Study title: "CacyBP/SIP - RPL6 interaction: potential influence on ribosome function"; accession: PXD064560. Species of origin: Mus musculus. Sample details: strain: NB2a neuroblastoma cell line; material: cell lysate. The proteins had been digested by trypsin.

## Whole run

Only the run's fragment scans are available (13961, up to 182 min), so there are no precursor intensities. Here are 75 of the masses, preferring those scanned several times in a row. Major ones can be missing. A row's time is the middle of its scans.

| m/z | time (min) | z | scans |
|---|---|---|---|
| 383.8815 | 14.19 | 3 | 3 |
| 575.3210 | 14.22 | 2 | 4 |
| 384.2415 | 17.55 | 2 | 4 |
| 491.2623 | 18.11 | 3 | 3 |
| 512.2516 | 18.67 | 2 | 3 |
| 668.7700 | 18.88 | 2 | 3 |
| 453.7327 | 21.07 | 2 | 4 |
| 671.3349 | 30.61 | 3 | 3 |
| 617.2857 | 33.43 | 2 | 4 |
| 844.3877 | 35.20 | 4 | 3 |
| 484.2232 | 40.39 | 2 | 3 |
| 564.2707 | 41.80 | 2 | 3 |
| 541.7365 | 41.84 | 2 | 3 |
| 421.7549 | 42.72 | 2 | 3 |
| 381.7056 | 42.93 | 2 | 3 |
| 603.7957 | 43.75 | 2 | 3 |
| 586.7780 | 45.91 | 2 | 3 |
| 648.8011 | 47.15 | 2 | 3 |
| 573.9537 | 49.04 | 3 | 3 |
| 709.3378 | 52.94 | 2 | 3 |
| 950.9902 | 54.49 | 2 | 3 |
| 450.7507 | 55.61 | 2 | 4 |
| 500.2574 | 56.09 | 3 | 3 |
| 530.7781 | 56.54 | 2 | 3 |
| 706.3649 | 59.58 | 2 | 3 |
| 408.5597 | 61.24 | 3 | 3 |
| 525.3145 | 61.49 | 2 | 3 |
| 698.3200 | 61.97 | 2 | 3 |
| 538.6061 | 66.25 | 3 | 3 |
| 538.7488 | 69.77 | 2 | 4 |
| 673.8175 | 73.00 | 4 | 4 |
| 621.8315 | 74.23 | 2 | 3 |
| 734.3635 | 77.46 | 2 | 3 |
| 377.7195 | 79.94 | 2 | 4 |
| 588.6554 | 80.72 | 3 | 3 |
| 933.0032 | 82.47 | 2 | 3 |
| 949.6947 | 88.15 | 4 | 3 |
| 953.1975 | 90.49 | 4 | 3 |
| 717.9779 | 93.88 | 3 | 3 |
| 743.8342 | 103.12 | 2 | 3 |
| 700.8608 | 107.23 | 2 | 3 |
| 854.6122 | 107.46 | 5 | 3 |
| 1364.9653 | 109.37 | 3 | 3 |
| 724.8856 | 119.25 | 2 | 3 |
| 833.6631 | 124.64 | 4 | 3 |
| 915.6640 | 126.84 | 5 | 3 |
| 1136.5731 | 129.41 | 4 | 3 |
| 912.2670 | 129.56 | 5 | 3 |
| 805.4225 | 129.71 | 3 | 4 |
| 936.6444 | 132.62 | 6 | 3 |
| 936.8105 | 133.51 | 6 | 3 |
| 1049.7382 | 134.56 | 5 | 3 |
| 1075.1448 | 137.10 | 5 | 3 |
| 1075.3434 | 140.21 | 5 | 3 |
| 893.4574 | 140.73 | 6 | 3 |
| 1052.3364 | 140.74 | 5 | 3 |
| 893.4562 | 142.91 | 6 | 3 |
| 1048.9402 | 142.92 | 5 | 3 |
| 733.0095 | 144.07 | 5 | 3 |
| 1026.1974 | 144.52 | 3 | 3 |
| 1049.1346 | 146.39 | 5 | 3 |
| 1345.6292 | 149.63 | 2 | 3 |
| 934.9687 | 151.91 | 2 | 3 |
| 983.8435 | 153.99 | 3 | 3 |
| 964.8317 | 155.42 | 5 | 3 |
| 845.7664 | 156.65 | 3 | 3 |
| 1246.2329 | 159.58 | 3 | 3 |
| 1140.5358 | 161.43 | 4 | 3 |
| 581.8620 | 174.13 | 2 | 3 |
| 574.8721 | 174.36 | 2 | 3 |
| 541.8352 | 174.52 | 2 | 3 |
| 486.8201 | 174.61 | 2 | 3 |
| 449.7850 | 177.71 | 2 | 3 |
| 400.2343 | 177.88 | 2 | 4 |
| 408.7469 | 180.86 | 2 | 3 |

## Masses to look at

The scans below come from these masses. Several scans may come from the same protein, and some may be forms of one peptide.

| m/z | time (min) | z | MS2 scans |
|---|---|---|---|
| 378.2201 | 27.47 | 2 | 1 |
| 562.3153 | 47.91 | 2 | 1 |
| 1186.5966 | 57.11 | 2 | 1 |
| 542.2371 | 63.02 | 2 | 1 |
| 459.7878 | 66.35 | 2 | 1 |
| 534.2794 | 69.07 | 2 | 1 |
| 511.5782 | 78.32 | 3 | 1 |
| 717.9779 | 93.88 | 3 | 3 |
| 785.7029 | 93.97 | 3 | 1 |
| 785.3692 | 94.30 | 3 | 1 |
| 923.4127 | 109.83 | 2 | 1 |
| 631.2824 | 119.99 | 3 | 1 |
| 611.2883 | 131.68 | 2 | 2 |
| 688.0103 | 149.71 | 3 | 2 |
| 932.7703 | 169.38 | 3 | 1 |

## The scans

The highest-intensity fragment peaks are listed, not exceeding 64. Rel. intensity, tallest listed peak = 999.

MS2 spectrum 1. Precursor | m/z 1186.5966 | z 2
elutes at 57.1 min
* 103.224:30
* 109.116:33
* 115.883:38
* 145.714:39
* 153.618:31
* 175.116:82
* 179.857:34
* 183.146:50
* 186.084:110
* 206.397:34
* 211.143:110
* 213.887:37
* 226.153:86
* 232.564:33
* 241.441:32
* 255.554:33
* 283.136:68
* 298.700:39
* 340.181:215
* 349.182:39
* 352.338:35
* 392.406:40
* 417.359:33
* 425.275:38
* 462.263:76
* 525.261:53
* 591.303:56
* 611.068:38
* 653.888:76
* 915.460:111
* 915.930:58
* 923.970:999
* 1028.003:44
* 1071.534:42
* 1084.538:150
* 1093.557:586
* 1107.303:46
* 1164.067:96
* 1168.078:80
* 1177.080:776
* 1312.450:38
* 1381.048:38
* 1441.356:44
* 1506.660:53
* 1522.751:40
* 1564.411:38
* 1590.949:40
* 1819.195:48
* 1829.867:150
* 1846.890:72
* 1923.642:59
Peaks accounted for:
175.12,y1
349.18,y3
462.26,y4
591.30,y5
923.97,y16++
1093.56,y19++
186.08,b2
283.14,b3
525.26,b5
1829.87,y16-NH3
915.46,y16-NH3++
1084.54,y19-H2O++
1177.08,p-H2O++
183.15,PL-CO internal
211.14,PL internal
226.15,PK internal
340.18,PLE internal
Peptide: GQPLEPKVYTMGPPREELSSR as its M+1 isotope
Chance of being right: 90%

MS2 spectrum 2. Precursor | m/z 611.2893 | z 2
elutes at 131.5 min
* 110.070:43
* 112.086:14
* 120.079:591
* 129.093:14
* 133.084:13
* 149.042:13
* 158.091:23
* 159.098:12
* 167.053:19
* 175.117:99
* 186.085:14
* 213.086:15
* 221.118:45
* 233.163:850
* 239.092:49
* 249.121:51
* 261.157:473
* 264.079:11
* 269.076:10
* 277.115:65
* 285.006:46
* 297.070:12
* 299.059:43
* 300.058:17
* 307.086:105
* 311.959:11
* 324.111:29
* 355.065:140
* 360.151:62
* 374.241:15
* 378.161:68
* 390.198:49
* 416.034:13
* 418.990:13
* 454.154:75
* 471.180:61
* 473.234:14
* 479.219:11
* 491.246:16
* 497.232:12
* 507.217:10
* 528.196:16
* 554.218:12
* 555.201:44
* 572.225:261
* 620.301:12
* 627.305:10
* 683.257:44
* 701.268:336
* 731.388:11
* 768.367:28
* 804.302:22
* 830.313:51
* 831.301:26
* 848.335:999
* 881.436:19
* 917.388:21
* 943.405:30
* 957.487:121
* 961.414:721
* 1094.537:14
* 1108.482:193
Peaks accounted for:
175.12,y1
324.11,y2
471.18,y3
572.23,y4
701.27,y5
848.34,y6
961.41,y7
1108.48,y8
261.16,b2
374.24,b3
158.09,y1-NH3
307.09,y2-NH3
454.15,y3-NH3
554.22,y4-H2O
555.20,y4-NH3
683.26,y5-H2O
831.30,y6-NH3
943.41,y7-H2O
233.16,a2
249.12,TF internal
269.08,FC[Methylthio]-CO internal
277.12,FE internal
297.07,FC[Methylthio] internal
360.15,FET-H2O internal
378.16,FET internal
390.20,IFE internal
491.25,IFET internal
112.09,R-NH3 immonium
120.08,F immonium
Peptide: LFIFETFC[Methylthio]R
Chance of being right: 99%
Protein: Eukaryotic translation initiation factor 3 subunit E (Eif3e, P60229)

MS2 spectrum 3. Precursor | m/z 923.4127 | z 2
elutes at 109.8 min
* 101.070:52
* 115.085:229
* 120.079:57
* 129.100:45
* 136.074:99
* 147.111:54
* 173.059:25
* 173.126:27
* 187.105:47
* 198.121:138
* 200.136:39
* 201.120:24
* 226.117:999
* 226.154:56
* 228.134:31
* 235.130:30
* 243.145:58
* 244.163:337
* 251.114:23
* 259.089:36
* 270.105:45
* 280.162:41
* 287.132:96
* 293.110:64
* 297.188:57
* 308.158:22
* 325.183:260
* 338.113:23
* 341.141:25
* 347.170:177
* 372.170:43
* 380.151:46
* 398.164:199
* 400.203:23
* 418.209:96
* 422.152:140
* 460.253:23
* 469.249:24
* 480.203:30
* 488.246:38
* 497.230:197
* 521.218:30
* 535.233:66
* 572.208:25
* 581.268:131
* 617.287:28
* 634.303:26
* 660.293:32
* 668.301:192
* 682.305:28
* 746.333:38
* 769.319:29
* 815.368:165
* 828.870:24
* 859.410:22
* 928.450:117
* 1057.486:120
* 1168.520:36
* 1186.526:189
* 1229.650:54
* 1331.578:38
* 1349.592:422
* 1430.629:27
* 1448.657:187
Peaks accounted for:
147.11,y1
244.16,y2
347.17,y3
418.21,y4
581.27,y5
668.30,y6
815.37,y7
928.45,y8
1057.49,y9
1186.53,y10
1349.59,y11
1448.66,y12
270.11,b3
398.16,b4
497.23,b5
660.29,b6
129.10,y1-H2O
226.15,y2-H2O
1168.52,y10-H2O
1331.58,y11-H2O
1430.63,y12-H2O
828.87,y14-NH3++
380.15,b4-H2O
480.20,b5-NH3
198.12,PQ-CO internal
226.12,PQ internal
259.09,EE internal
293.11,YE internal
325.18,PQV internal
338.11,YAC internal
341.14,DPQ internal
372.17,EEL internal
422.15,YEE internal
488.25,PQVY internal
521.22,VYEE internal
535.23,YEEL internal
617.29,PQVYE internal
101.07,Q immonium
120.08,F immonium
136.07,Y immonium
Peptide: GDPQVYEELFSYACPK
Chance of being right: 99%
Protein: Eukaryotic translation initiation factor 3 subunit L (Eif3l, Q8QZY1)

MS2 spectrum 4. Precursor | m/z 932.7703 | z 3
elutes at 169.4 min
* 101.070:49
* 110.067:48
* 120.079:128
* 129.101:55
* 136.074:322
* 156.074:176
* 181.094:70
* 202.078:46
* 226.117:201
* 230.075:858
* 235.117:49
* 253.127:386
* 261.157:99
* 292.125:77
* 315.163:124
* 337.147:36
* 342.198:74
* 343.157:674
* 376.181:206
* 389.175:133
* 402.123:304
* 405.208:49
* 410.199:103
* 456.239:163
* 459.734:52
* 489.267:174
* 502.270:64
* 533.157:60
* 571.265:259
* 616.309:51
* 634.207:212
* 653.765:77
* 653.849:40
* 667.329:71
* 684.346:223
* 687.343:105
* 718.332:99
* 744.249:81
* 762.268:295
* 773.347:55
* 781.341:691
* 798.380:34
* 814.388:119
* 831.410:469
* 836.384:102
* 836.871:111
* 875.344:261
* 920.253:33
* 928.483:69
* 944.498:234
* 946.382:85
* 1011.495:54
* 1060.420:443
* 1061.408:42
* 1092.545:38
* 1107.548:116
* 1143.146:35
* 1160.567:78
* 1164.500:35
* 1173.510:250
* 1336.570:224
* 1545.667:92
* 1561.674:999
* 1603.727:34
Peaks accounted for:
156.07,y1
253.13,y2
402.12,y3
533.16,y4
634.21,y5
762.27,y6
875.34,y7
946.38,y8
1060.42,y9
1173.51,y10
1336.57,y11
1561.67,y13
781.34,y13++
230.08,b2
343.16,b3
456.24,b4
571.27,b5
684.35,b6
831.41,b7
944.50,b8
1107.55,b9
235.12,y2-H2O
744.25,y6-H2O
667.33,b6-NH3
814.39,b7-NH3
202.08,a2
315.16,a3
226.12,QP internal
261.16,LF internal
292.13,YQ internal
342.20,IID internal
376.18,DLF internal
389.18,YQP internal
405.21,LYQ internal
489.27,IDLF internal
101.07,Q immonium
120.08,F immonium
136.07,Y immonium
Peptide: DNIIDLFLYQPQYLNAIQTMC[Methylthio]PH
Chance of being right: 99%
Protein: Eukaryotic translation initiation factor 3 subunit E (Eif3e, P60229)

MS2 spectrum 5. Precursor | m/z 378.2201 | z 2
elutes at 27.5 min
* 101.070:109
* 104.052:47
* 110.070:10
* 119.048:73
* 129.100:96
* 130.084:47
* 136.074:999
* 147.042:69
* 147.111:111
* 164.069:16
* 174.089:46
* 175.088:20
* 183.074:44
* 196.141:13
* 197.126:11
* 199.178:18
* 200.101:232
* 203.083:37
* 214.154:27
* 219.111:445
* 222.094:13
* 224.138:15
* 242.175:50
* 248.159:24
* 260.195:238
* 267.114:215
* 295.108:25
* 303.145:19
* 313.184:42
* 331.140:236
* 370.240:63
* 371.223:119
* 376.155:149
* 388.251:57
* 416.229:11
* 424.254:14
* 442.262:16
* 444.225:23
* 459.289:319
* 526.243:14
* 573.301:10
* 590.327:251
Peaks accounted for:
147.11,y1
260.20,y2
388.25,y3
459.29,y4
200.10,b2
129.10,y1-H2O
130.08,y1-NH3
370.24,y3-H2O
371.22,y3-NH3
442.26,y4-NH3
183.07,b2-NH3
313.18,AQL internal
101.07,Q immonium
Peptide: AQPAQLK
Chance of being right: 98%
Protein: Isoform 2 of Death-associated protein kinase 2 (Dapk2, Q8VDF3-2) (or a close relative)

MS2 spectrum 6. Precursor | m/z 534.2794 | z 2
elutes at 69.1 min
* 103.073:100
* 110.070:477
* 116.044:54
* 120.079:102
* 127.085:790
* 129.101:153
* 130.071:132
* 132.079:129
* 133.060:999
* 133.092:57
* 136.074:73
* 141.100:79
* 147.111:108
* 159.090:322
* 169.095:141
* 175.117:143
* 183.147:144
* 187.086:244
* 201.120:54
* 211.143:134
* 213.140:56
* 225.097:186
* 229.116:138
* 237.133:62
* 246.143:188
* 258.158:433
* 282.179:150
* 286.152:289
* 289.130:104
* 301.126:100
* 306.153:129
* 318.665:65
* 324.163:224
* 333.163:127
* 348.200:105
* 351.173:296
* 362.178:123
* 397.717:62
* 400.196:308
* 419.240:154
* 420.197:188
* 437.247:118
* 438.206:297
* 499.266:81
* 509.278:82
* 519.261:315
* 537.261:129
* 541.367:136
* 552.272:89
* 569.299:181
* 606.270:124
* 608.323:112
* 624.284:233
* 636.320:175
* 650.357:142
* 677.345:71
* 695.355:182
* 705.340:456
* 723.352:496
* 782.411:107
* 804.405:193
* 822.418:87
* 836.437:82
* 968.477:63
Peaks accounted for:
133.06,y1
246.14,y2
569.30,y5
782.41,y7
968.48,y8
286.15,b2
400.20,b3
499.27,b4
636.32,b5
318.67,b5++
723.35,b6
362.18,b6++
822.42,b7
229.12,y2-NH3
552.27,y5-NH3
650.36,y6-H2O
705.34,b6-H2O
804.41,b7-H2O
258.16,a2
608.32,a5
695.36,a6
225.10,HS internal
237.13,VH internal
301.13,WN internal
306.15,VHS-H2O internal
324.16,VHS internal
351.17,NVH internal
437.25,HSVL internal
438.21,NVHS internal
110.07,H immonium
159.09,W immonium
Peptide: VWNVHSVLN
Chance of being right: 99%
Protein: Eukaryotic translation initiation factor 3 subunit L (Eif3l, Q8QZY1)

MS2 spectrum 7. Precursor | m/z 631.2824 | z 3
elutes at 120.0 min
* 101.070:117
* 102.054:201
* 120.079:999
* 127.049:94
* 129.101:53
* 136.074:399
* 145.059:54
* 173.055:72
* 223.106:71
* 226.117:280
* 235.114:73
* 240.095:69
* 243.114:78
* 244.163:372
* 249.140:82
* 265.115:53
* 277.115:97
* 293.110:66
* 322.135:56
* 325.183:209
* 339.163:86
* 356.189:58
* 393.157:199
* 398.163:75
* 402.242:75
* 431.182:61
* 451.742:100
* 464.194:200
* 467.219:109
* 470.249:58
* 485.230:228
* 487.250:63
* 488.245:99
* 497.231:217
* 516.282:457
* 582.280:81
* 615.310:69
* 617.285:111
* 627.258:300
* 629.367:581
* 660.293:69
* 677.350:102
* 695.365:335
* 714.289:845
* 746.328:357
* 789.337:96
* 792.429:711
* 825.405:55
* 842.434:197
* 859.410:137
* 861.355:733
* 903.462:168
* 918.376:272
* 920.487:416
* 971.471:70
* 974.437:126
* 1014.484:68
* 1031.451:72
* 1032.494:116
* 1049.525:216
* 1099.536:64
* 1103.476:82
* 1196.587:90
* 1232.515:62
Relative to scan 3, the neutral mass is about 46.01 Da heavier. Recurring here: scan 3's b4, b5, b6 and y2. Moved by the same mass: scan 3's y9 to 1103.48, y10 to 1232.52.
Peaks accounted for:
244.16,y2
393.16,y3
464.19,y4
627.26,y5
714.29,y6
861.36,y7
431.18,y7++
974.44,y8
1103.48,y9
1232.52,y10
173.06,b2
398.16,b4
497.23,b5
660.29,b6
789.34,b7
918.38,b8
1031.45,b9
129.10,y1-H2O
145.06,a2
226.12,PQ internal
265.12,YE-CO internal
293.11,YE internal
322.14,SYA internal
325.18,PQV internal
488.25,PQVY internal
617.29,PQVYE internal
746.33,PQVYEE internal
101.07,Q immonium
102.05,E immonium
120.08,F immonium
136.07,Y immonium
Peptide: GDPQVYEELFSYAC[Methylthio]PK
Chance of being right: 90%
Protein: Eukaryotic translation initiation factor 3 subunit L (Eif3l, Q8QZY1)

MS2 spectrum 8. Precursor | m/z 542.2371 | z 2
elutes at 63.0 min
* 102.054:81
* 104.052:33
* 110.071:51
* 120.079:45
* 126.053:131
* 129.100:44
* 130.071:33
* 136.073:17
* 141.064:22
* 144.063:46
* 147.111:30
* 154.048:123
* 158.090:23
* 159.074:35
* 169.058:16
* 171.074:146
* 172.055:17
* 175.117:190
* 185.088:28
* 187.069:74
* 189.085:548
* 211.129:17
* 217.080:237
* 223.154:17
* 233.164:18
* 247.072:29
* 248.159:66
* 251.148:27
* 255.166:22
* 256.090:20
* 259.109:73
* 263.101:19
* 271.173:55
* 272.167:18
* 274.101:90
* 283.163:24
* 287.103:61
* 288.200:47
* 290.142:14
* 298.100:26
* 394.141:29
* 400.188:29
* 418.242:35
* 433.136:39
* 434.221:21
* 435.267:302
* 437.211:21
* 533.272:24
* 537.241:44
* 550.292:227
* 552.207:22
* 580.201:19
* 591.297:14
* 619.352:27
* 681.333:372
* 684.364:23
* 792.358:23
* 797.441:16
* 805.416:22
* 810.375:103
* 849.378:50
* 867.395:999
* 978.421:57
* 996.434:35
Peaks accounted for:
175.12,y1
288.20,y2
435.27,y3
550.29,y4
681.33,y5
810.38,y6
867.40,y7
996.43,y8
217.08,b2
274.10,b3
158.09,y1-NH3
271.17,y2-NH3
418.24,y3-NH3
533.27,y4-NH3
792.36,y6-H2O
849.38,y7-H2O
978.42,y8-H2O
256.09,b3-H2O
189.09,a2
159.07,EG-CO internal
169.06,EG-H2O internal
187.07,EG internal
247.07,MD internal
263.10,DF internal
394.14,MDF internal
433.14,GEMD internal
102.05,E immonium
104.05,M immonium
120.08,F immonium
Peptide: SEGEMDFLR
Chance of being right: 99%
Protein: Eukaryotic translation initiation factor 3 subunit L (Eif3l, Q8QZY1)

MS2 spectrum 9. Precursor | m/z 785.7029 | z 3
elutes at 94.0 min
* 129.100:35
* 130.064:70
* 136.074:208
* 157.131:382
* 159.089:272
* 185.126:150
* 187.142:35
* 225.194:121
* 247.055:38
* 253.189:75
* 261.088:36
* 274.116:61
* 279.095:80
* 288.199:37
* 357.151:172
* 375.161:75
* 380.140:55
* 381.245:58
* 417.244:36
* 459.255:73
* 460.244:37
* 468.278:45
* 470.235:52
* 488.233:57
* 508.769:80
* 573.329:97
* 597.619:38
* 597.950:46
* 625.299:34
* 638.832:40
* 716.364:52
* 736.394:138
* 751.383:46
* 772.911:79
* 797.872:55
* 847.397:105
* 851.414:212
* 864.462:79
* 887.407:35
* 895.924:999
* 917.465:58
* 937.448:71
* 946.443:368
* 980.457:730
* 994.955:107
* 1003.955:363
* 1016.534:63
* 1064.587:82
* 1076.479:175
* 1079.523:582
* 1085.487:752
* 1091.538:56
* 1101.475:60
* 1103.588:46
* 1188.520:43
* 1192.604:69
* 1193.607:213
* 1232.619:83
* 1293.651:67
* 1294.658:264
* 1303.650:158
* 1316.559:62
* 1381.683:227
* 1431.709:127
Peaks accounted for:
1016.53,y8
508.77,y8++
1103.59,y9
1232.62,y10
1303.65,y11
1431.71,y12
716.36,y12++
772.91,y13++
847.40,y14++
895.92,y15++
946.44,y16++
1003.96,y17++
1085.49,y18++
185.13,b2
129.10,y1-H2O
887.41,y15-NH3++
937.45,y16-H2O++
994.96,y17-H2O++
1076.48,y18-H2O++
157.13,a2
247.06,PC[Methylthio] internal
279.10,YD internal
380.14,YDT internal
136.07,Y immonium
159.09,W immonium
Peptide: AIYDTPC[Methylthio]IQAESDKWQQALK as its M+1 isotope
Chance of being right: 99%
Protein: 26S proteasome non-ATPase regulatory subunit 12 (Psmd12, Q9D8W5)

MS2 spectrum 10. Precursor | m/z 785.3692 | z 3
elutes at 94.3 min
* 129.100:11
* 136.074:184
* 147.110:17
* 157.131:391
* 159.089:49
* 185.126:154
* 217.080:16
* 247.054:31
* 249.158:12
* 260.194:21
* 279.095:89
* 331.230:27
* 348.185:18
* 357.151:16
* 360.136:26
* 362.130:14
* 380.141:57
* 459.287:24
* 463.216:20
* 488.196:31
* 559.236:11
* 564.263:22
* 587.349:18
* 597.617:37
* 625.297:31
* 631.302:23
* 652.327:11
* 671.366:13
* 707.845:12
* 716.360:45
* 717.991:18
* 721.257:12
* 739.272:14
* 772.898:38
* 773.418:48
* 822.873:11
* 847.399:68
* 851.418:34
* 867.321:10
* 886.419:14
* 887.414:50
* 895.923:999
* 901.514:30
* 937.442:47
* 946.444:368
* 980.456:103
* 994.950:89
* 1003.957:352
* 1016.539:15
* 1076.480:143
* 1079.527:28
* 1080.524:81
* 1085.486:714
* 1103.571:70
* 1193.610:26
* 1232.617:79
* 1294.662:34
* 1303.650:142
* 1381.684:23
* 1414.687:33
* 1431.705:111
Peaks accounted for:
147.11,y1
260.19,y2
331.23,y3
459.29,y4
587.35,y5
773.42,y6
901.51,y7
1016.54,y8
1103.57,y9
1232.62,y10
1303.65,y11
652.33,y11++
1431.71,y12
716.36,y12++
772.90,y13++
847.40,y14++
895.92,y15++
946.44,y16++
1003.96,y17++
1085.49,y18++
185.13,b2
348.19,b3
463.22,b4
564.26,b5
129.10,y1-H2O
1414.69,y12-NH3
707.85,y12-NH3++
887.41,y15-NH3++
937.44,y16-H2O++
994.95,y17-H2O++
1076.48,y18-H2O++
157.13,a2
217.08,DT internal
247.05,PC[Methylthio] internal
279.10,YD internal
360.14,PC[Methylthio]I internal
362.13,YDT-H2O internal
380.14,YDT internal
488.20,PC[Methylthio]IQ internal
136.07,Y immonium
159.09,W immonium
Peptide: AIYDTPC[Methylthio]IQAESDKWQQALK
Chance of being right: 99%
Protein: 26S proteasome non-ATPase regulatory subunit 12 (Psmd12, Q9D8W5)

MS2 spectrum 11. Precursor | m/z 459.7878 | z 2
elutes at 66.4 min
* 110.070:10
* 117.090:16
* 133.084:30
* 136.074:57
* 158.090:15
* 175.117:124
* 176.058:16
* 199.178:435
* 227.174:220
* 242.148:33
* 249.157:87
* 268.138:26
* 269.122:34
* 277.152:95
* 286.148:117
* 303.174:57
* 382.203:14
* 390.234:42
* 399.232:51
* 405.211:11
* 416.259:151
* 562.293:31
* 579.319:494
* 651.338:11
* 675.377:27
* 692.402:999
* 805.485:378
Peaks accounted for:
175.12,y1
303.17,y2
416.26,y3
579.32,y4
692.40,y5
805.49,y6
227.17,b2
158.09,y1-NH3
286.15,y2-NH3
399.23,y3-NH3
562.29,y4-NH3
675.38,y5-NH3
199.18,a2
242.15,IQ internal
249.16,LY-CO internal
277.15,LY internal
390.23,LLY internal
405.21,YIQ internal
136.07,Y immonium
Peptide: ILLYIQR
Chance of being right: 99%
Protein: Eukaryotic translation initiation factor 3 subunit L (Eif3l, Q8QZY1) (or a close relative)

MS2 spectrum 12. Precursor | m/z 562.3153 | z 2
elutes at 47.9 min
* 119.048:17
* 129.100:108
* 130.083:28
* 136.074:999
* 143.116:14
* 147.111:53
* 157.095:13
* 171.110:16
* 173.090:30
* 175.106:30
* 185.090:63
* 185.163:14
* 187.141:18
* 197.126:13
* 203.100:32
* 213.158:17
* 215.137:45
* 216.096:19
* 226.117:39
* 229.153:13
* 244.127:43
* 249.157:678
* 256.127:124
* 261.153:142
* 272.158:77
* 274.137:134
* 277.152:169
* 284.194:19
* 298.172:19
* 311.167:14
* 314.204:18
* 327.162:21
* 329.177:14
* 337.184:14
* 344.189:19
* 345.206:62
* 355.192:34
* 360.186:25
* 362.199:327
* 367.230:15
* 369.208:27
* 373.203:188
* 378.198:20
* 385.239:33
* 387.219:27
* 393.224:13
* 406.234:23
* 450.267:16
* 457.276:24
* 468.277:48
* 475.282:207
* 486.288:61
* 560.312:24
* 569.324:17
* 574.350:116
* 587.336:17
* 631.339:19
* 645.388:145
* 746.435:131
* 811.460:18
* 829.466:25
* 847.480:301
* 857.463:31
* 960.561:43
Peaks accounted for:
147.11,y1
261.15,y2
362.20,y3
475.28,y4
574.35,y5
645.39,y6
746.44,y7
847.48,y8
960.56,y9
277.15,b2
378.20,b3
129.10,y1-H2O
130.08,y1-NH3
244.13,y2-NH3
344.19,y3-H2O
457.28,y4-H2O
829.47,y8-H2O
360.19,b3-H2O
631.34,b6-H2O
249.16,a2
143.12,AV-CO internal
171.11,AV internal
173.09,TA internal
175.11,TT-CO internal
185.09,TT-H2O internal
185.16,VI-CO internal
187.14,LT-CO internal
197.13,LT-H2O internal
203.10,TT internal
213.16,VI internal
215.14,LT internal
216.10,TN internal
256.13,TTA-H2O internal
272.16,TAV internal
274.14,TTA internal
284.19,AVI internal
311.17,ITN-H2O internal
314.20,VIT internal
329.18,ITN internal
373.20,TTAV internal
385.24,TAVI internal
387.22,LTTA internal
136.07,Y immonium
Peptide: YLTTAVITNK
Chance of being right: 99%
Protein: Eukaryotic translation initiation factor 3 subunit E (Eif3e, P60229)

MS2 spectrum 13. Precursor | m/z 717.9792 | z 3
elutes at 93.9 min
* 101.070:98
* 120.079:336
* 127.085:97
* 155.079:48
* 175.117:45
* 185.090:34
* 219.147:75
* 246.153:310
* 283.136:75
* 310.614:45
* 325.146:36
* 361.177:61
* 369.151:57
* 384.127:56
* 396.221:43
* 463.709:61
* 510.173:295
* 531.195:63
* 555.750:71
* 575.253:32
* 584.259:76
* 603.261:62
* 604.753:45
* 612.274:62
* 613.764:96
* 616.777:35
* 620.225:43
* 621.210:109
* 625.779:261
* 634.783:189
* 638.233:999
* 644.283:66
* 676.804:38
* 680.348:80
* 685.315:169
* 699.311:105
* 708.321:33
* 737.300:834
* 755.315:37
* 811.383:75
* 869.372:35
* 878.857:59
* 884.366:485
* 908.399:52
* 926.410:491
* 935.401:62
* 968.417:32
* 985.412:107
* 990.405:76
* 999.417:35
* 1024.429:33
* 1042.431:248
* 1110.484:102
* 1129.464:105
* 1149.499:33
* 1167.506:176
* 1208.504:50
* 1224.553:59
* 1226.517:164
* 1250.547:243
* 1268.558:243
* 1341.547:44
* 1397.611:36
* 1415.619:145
Peaks accounted for:
175.12,y1
246.15,y2
361.18,y3
510.17,y4
638.23,y5
737.30,y6
369.15,y6++
884.37,y7
985.41,y8
1042.43,y9
1129.46,y10
1226.52,y11
613.76,y11++
1341.55,y12
878.86,y15++
935.40,y16++
999.42,y17++
155.08,b2
283.14,b3
396.22,b4
680.35,b6
811.38,b7
926.41,b8
463.71,b8++
1110.48,b10
555.75,b10++
1167.51,b11
584.26,b11++
1268.56,b12
634.78,b12++
1415.62,b13
708.32,b13++
620.23,y5-H2O
621.21,y5-NH3
310.61,y5-H2O++
1024.43,y9-H2O
1208.50,y11-H2O
604.75,y11-H2O++
908.40,b8-H2O
1149.50,b11-H2O
575.25,b11-H2O++
1250.55,b12-H2O
625.78,b12-H2O++
1397.61,b13-H2O
699.31,b13-H2O++
127.09,a2
185.09,PS internal
384.13,HMD internal
531.20,FHMD internal
101.07,Q immonium
120.08,F immonium
Peptide: GPQLFHMDPSGTFVQC[Methylthio]DAR
Chance of being right: 99%
Protein: Proteasome subunit alpha type-5 (Psma5, Q9Z2U1)

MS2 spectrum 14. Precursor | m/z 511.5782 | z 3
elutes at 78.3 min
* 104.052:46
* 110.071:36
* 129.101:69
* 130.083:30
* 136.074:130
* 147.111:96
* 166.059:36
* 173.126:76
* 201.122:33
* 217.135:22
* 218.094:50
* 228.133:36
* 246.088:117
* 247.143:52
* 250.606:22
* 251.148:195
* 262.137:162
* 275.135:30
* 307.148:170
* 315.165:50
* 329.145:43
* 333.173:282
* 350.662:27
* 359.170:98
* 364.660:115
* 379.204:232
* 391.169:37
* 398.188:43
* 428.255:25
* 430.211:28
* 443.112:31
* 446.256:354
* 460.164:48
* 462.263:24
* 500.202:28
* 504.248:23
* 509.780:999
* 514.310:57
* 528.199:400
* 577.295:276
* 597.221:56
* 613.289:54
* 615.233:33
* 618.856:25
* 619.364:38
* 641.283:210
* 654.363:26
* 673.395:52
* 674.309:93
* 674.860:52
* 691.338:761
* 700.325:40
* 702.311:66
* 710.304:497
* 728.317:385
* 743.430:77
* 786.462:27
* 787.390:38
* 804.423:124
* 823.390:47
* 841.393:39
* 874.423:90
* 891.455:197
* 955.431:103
Peaks accounted for:
147.11,y1
262.14,y2
333.17,y3
446.26,y4
577.30,y5
691.34,y6
804.42,y7
891.46,y8
251.15,b2
379.20,b3
528.20,b4
641.28,b5
728.32,b6
364.66,b6++
841.39,b7
955.43,b8
129.10,y1-H2O
130.08,y1-NH3
315.17,y3-H2O
674.31,y6-NH3
787.39,y7-NH3
874.42,y8-NH3
710.30,b6-H2O
823.39,b7-H2O
500.20,a4
613.29,a5
173.13,IS-CO internal
201.12,IS internal
218.09,NM-CO internal
228.13,IN internal
246.09,NM internal
359.17,INM internal
104.05,M immonium
110.07,H immonium
Peptide: IHQC[Methylthio]ISINMLADK as its M+1 isotope
Chance of being right: 99%
Protein: Eukaryotic translation initiation factor 3 subunit E (Eif3e, P60229)

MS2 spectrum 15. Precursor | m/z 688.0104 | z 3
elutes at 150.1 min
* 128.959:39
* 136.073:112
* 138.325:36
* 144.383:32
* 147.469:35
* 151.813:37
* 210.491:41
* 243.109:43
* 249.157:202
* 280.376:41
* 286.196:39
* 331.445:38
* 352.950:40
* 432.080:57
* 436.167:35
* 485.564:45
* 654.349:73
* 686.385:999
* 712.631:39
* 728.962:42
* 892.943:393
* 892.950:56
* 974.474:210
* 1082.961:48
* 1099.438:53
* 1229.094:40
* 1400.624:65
Peaks accounted for: none made
Peptide: no peptide assigned

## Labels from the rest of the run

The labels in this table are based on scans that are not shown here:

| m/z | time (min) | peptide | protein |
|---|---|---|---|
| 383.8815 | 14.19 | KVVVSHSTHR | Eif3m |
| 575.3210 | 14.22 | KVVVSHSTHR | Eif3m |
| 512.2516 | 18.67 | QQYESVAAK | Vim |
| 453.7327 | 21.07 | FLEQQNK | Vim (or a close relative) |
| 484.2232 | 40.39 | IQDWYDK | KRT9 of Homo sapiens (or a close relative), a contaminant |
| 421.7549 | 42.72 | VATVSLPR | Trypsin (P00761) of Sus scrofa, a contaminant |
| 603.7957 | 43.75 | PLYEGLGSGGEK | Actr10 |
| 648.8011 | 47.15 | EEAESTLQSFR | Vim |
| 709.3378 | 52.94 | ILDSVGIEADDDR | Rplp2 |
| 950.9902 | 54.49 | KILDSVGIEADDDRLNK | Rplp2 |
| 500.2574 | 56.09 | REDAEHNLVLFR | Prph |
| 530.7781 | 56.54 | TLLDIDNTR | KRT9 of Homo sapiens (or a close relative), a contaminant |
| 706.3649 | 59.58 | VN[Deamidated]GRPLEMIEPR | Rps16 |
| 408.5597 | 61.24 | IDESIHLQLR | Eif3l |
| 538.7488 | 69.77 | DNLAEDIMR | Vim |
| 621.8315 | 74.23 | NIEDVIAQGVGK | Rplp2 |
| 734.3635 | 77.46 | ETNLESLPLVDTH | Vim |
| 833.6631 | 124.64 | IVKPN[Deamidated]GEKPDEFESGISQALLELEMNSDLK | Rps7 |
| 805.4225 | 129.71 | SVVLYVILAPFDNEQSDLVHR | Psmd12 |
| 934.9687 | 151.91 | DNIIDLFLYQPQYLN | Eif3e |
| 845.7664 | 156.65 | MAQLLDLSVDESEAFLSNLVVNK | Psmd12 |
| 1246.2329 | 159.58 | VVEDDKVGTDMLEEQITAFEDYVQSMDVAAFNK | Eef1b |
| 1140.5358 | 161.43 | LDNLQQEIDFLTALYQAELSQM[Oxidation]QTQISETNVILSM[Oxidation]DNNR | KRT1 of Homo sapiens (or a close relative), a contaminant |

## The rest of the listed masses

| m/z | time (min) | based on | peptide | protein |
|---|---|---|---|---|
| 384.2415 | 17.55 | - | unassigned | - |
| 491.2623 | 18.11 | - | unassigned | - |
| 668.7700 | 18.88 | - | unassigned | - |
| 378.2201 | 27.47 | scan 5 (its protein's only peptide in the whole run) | AQPAQLK | Dapk2 (or a close relative) (rests on one peptide) |
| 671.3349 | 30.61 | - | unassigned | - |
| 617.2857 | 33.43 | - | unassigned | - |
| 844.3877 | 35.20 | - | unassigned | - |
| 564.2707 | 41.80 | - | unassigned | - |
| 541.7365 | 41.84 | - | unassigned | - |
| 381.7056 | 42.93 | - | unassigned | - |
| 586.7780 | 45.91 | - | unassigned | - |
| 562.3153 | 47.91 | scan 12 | YLTTAVITNK | Eif3e |
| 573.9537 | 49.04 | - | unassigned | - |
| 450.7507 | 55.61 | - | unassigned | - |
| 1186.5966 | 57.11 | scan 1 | GQPLEPKVYTMGPPREELSSR as its M+1 isotope | - |
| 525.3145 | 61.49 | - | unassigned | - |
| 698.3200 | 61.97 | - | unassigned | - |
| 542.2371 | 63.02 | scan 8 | SEGEMDFLR | Eif3l |
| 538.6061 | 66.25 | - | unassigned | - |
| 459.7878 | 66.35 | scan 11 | ILLYIQR | Eif3l (or a close relative) |
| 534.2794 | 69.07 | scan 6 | VWNVHSVLN | Eif3l |
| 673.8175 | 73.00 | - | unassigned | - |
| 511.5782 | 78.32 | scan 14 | IHQC[Methylthio]ISINMLADK as its M+1 isotope | Eif3e |
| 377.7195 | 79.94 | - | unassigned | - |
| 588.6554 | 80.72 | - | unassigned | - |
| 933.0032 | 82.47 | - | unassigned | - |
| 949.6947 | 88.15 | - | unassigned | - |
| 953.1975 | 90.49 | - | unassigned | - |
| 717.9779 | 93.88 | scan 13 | GPQLFHMDPSGTFVQC[Methylthio]DAR | Psma5 |
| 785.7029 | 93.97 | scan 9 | AIYDTPC[Methylthio]IQAESDKWQQALK as its M+1 isotope | Psmd12 |
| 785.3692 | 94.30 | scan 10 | AIYDTPC[Methylthio]IQAESDKWQQALK | Psmd12 |
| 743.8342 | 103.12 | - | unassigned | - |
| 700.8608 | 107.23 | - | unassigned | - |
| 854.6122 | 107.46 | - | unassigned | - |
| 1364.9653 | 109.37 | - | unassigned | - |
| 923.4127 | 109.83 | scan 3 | GDPQVYEELFSYACPK | Eif3l |
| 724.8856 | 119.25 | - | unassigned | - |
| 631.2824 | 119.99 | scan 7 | GDPQVYEELFSYAC[Methylthio]PK | Eif3l |
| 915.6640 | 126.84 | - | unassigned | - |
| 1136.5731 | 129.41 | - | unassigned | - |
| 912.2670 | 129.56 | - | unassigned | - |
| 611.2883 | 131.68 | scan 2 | LFIFETFC[Methylthio]R | Eif3e |
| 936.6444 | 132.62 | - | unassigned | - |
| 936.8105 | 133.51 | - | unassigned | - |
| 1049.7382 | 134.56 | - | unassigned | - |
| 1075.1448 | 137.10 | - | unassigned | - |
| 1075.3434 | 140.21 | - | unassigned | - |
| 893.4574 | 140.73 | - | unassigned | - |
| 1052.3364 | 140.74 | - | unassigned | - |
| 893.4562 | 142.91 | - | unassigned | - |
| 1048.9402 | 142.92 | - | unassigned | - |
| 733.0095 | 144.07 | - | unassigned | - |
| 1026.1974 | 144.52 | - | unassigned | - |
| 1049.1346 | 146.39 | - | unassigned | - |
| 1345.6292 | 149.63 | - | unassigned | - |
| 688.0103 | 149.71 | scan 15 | unassigned | - |
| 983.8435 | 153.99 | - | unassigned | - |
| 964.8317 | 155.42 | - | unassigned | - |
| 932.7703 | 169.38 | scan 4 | DNIIDLFLYQPQYLNAIQTMC[Methylthio]PH | Eif3e |
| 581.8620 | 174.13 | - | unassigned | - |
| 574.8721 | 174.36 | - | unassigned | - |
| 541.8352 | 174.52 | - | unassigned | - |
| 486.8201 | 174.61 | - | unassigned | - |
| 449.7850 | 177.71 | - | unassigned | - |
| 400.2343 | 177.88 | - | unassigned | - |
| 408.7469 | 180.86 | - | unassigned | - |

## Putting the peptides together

- Scans 2, 4, 12 and 14: 4 peptides of Eukaryotic translation initiation factor 3 subunit E (Eif3e, P60229). These scans cover residues 230-252, 256-265 and 338-359 of its 445 residues.
- Scans 3, 6, 7, 8 and 11: 4 peptides of Eukaryotic translation initiation factor 3 subunit L (Eif3l, Q8QZY1). These scans cover residues 208-216, 221-229, 339-345 and 404-419 of its 564 residues. 1 of the peptides could also come from a close relative.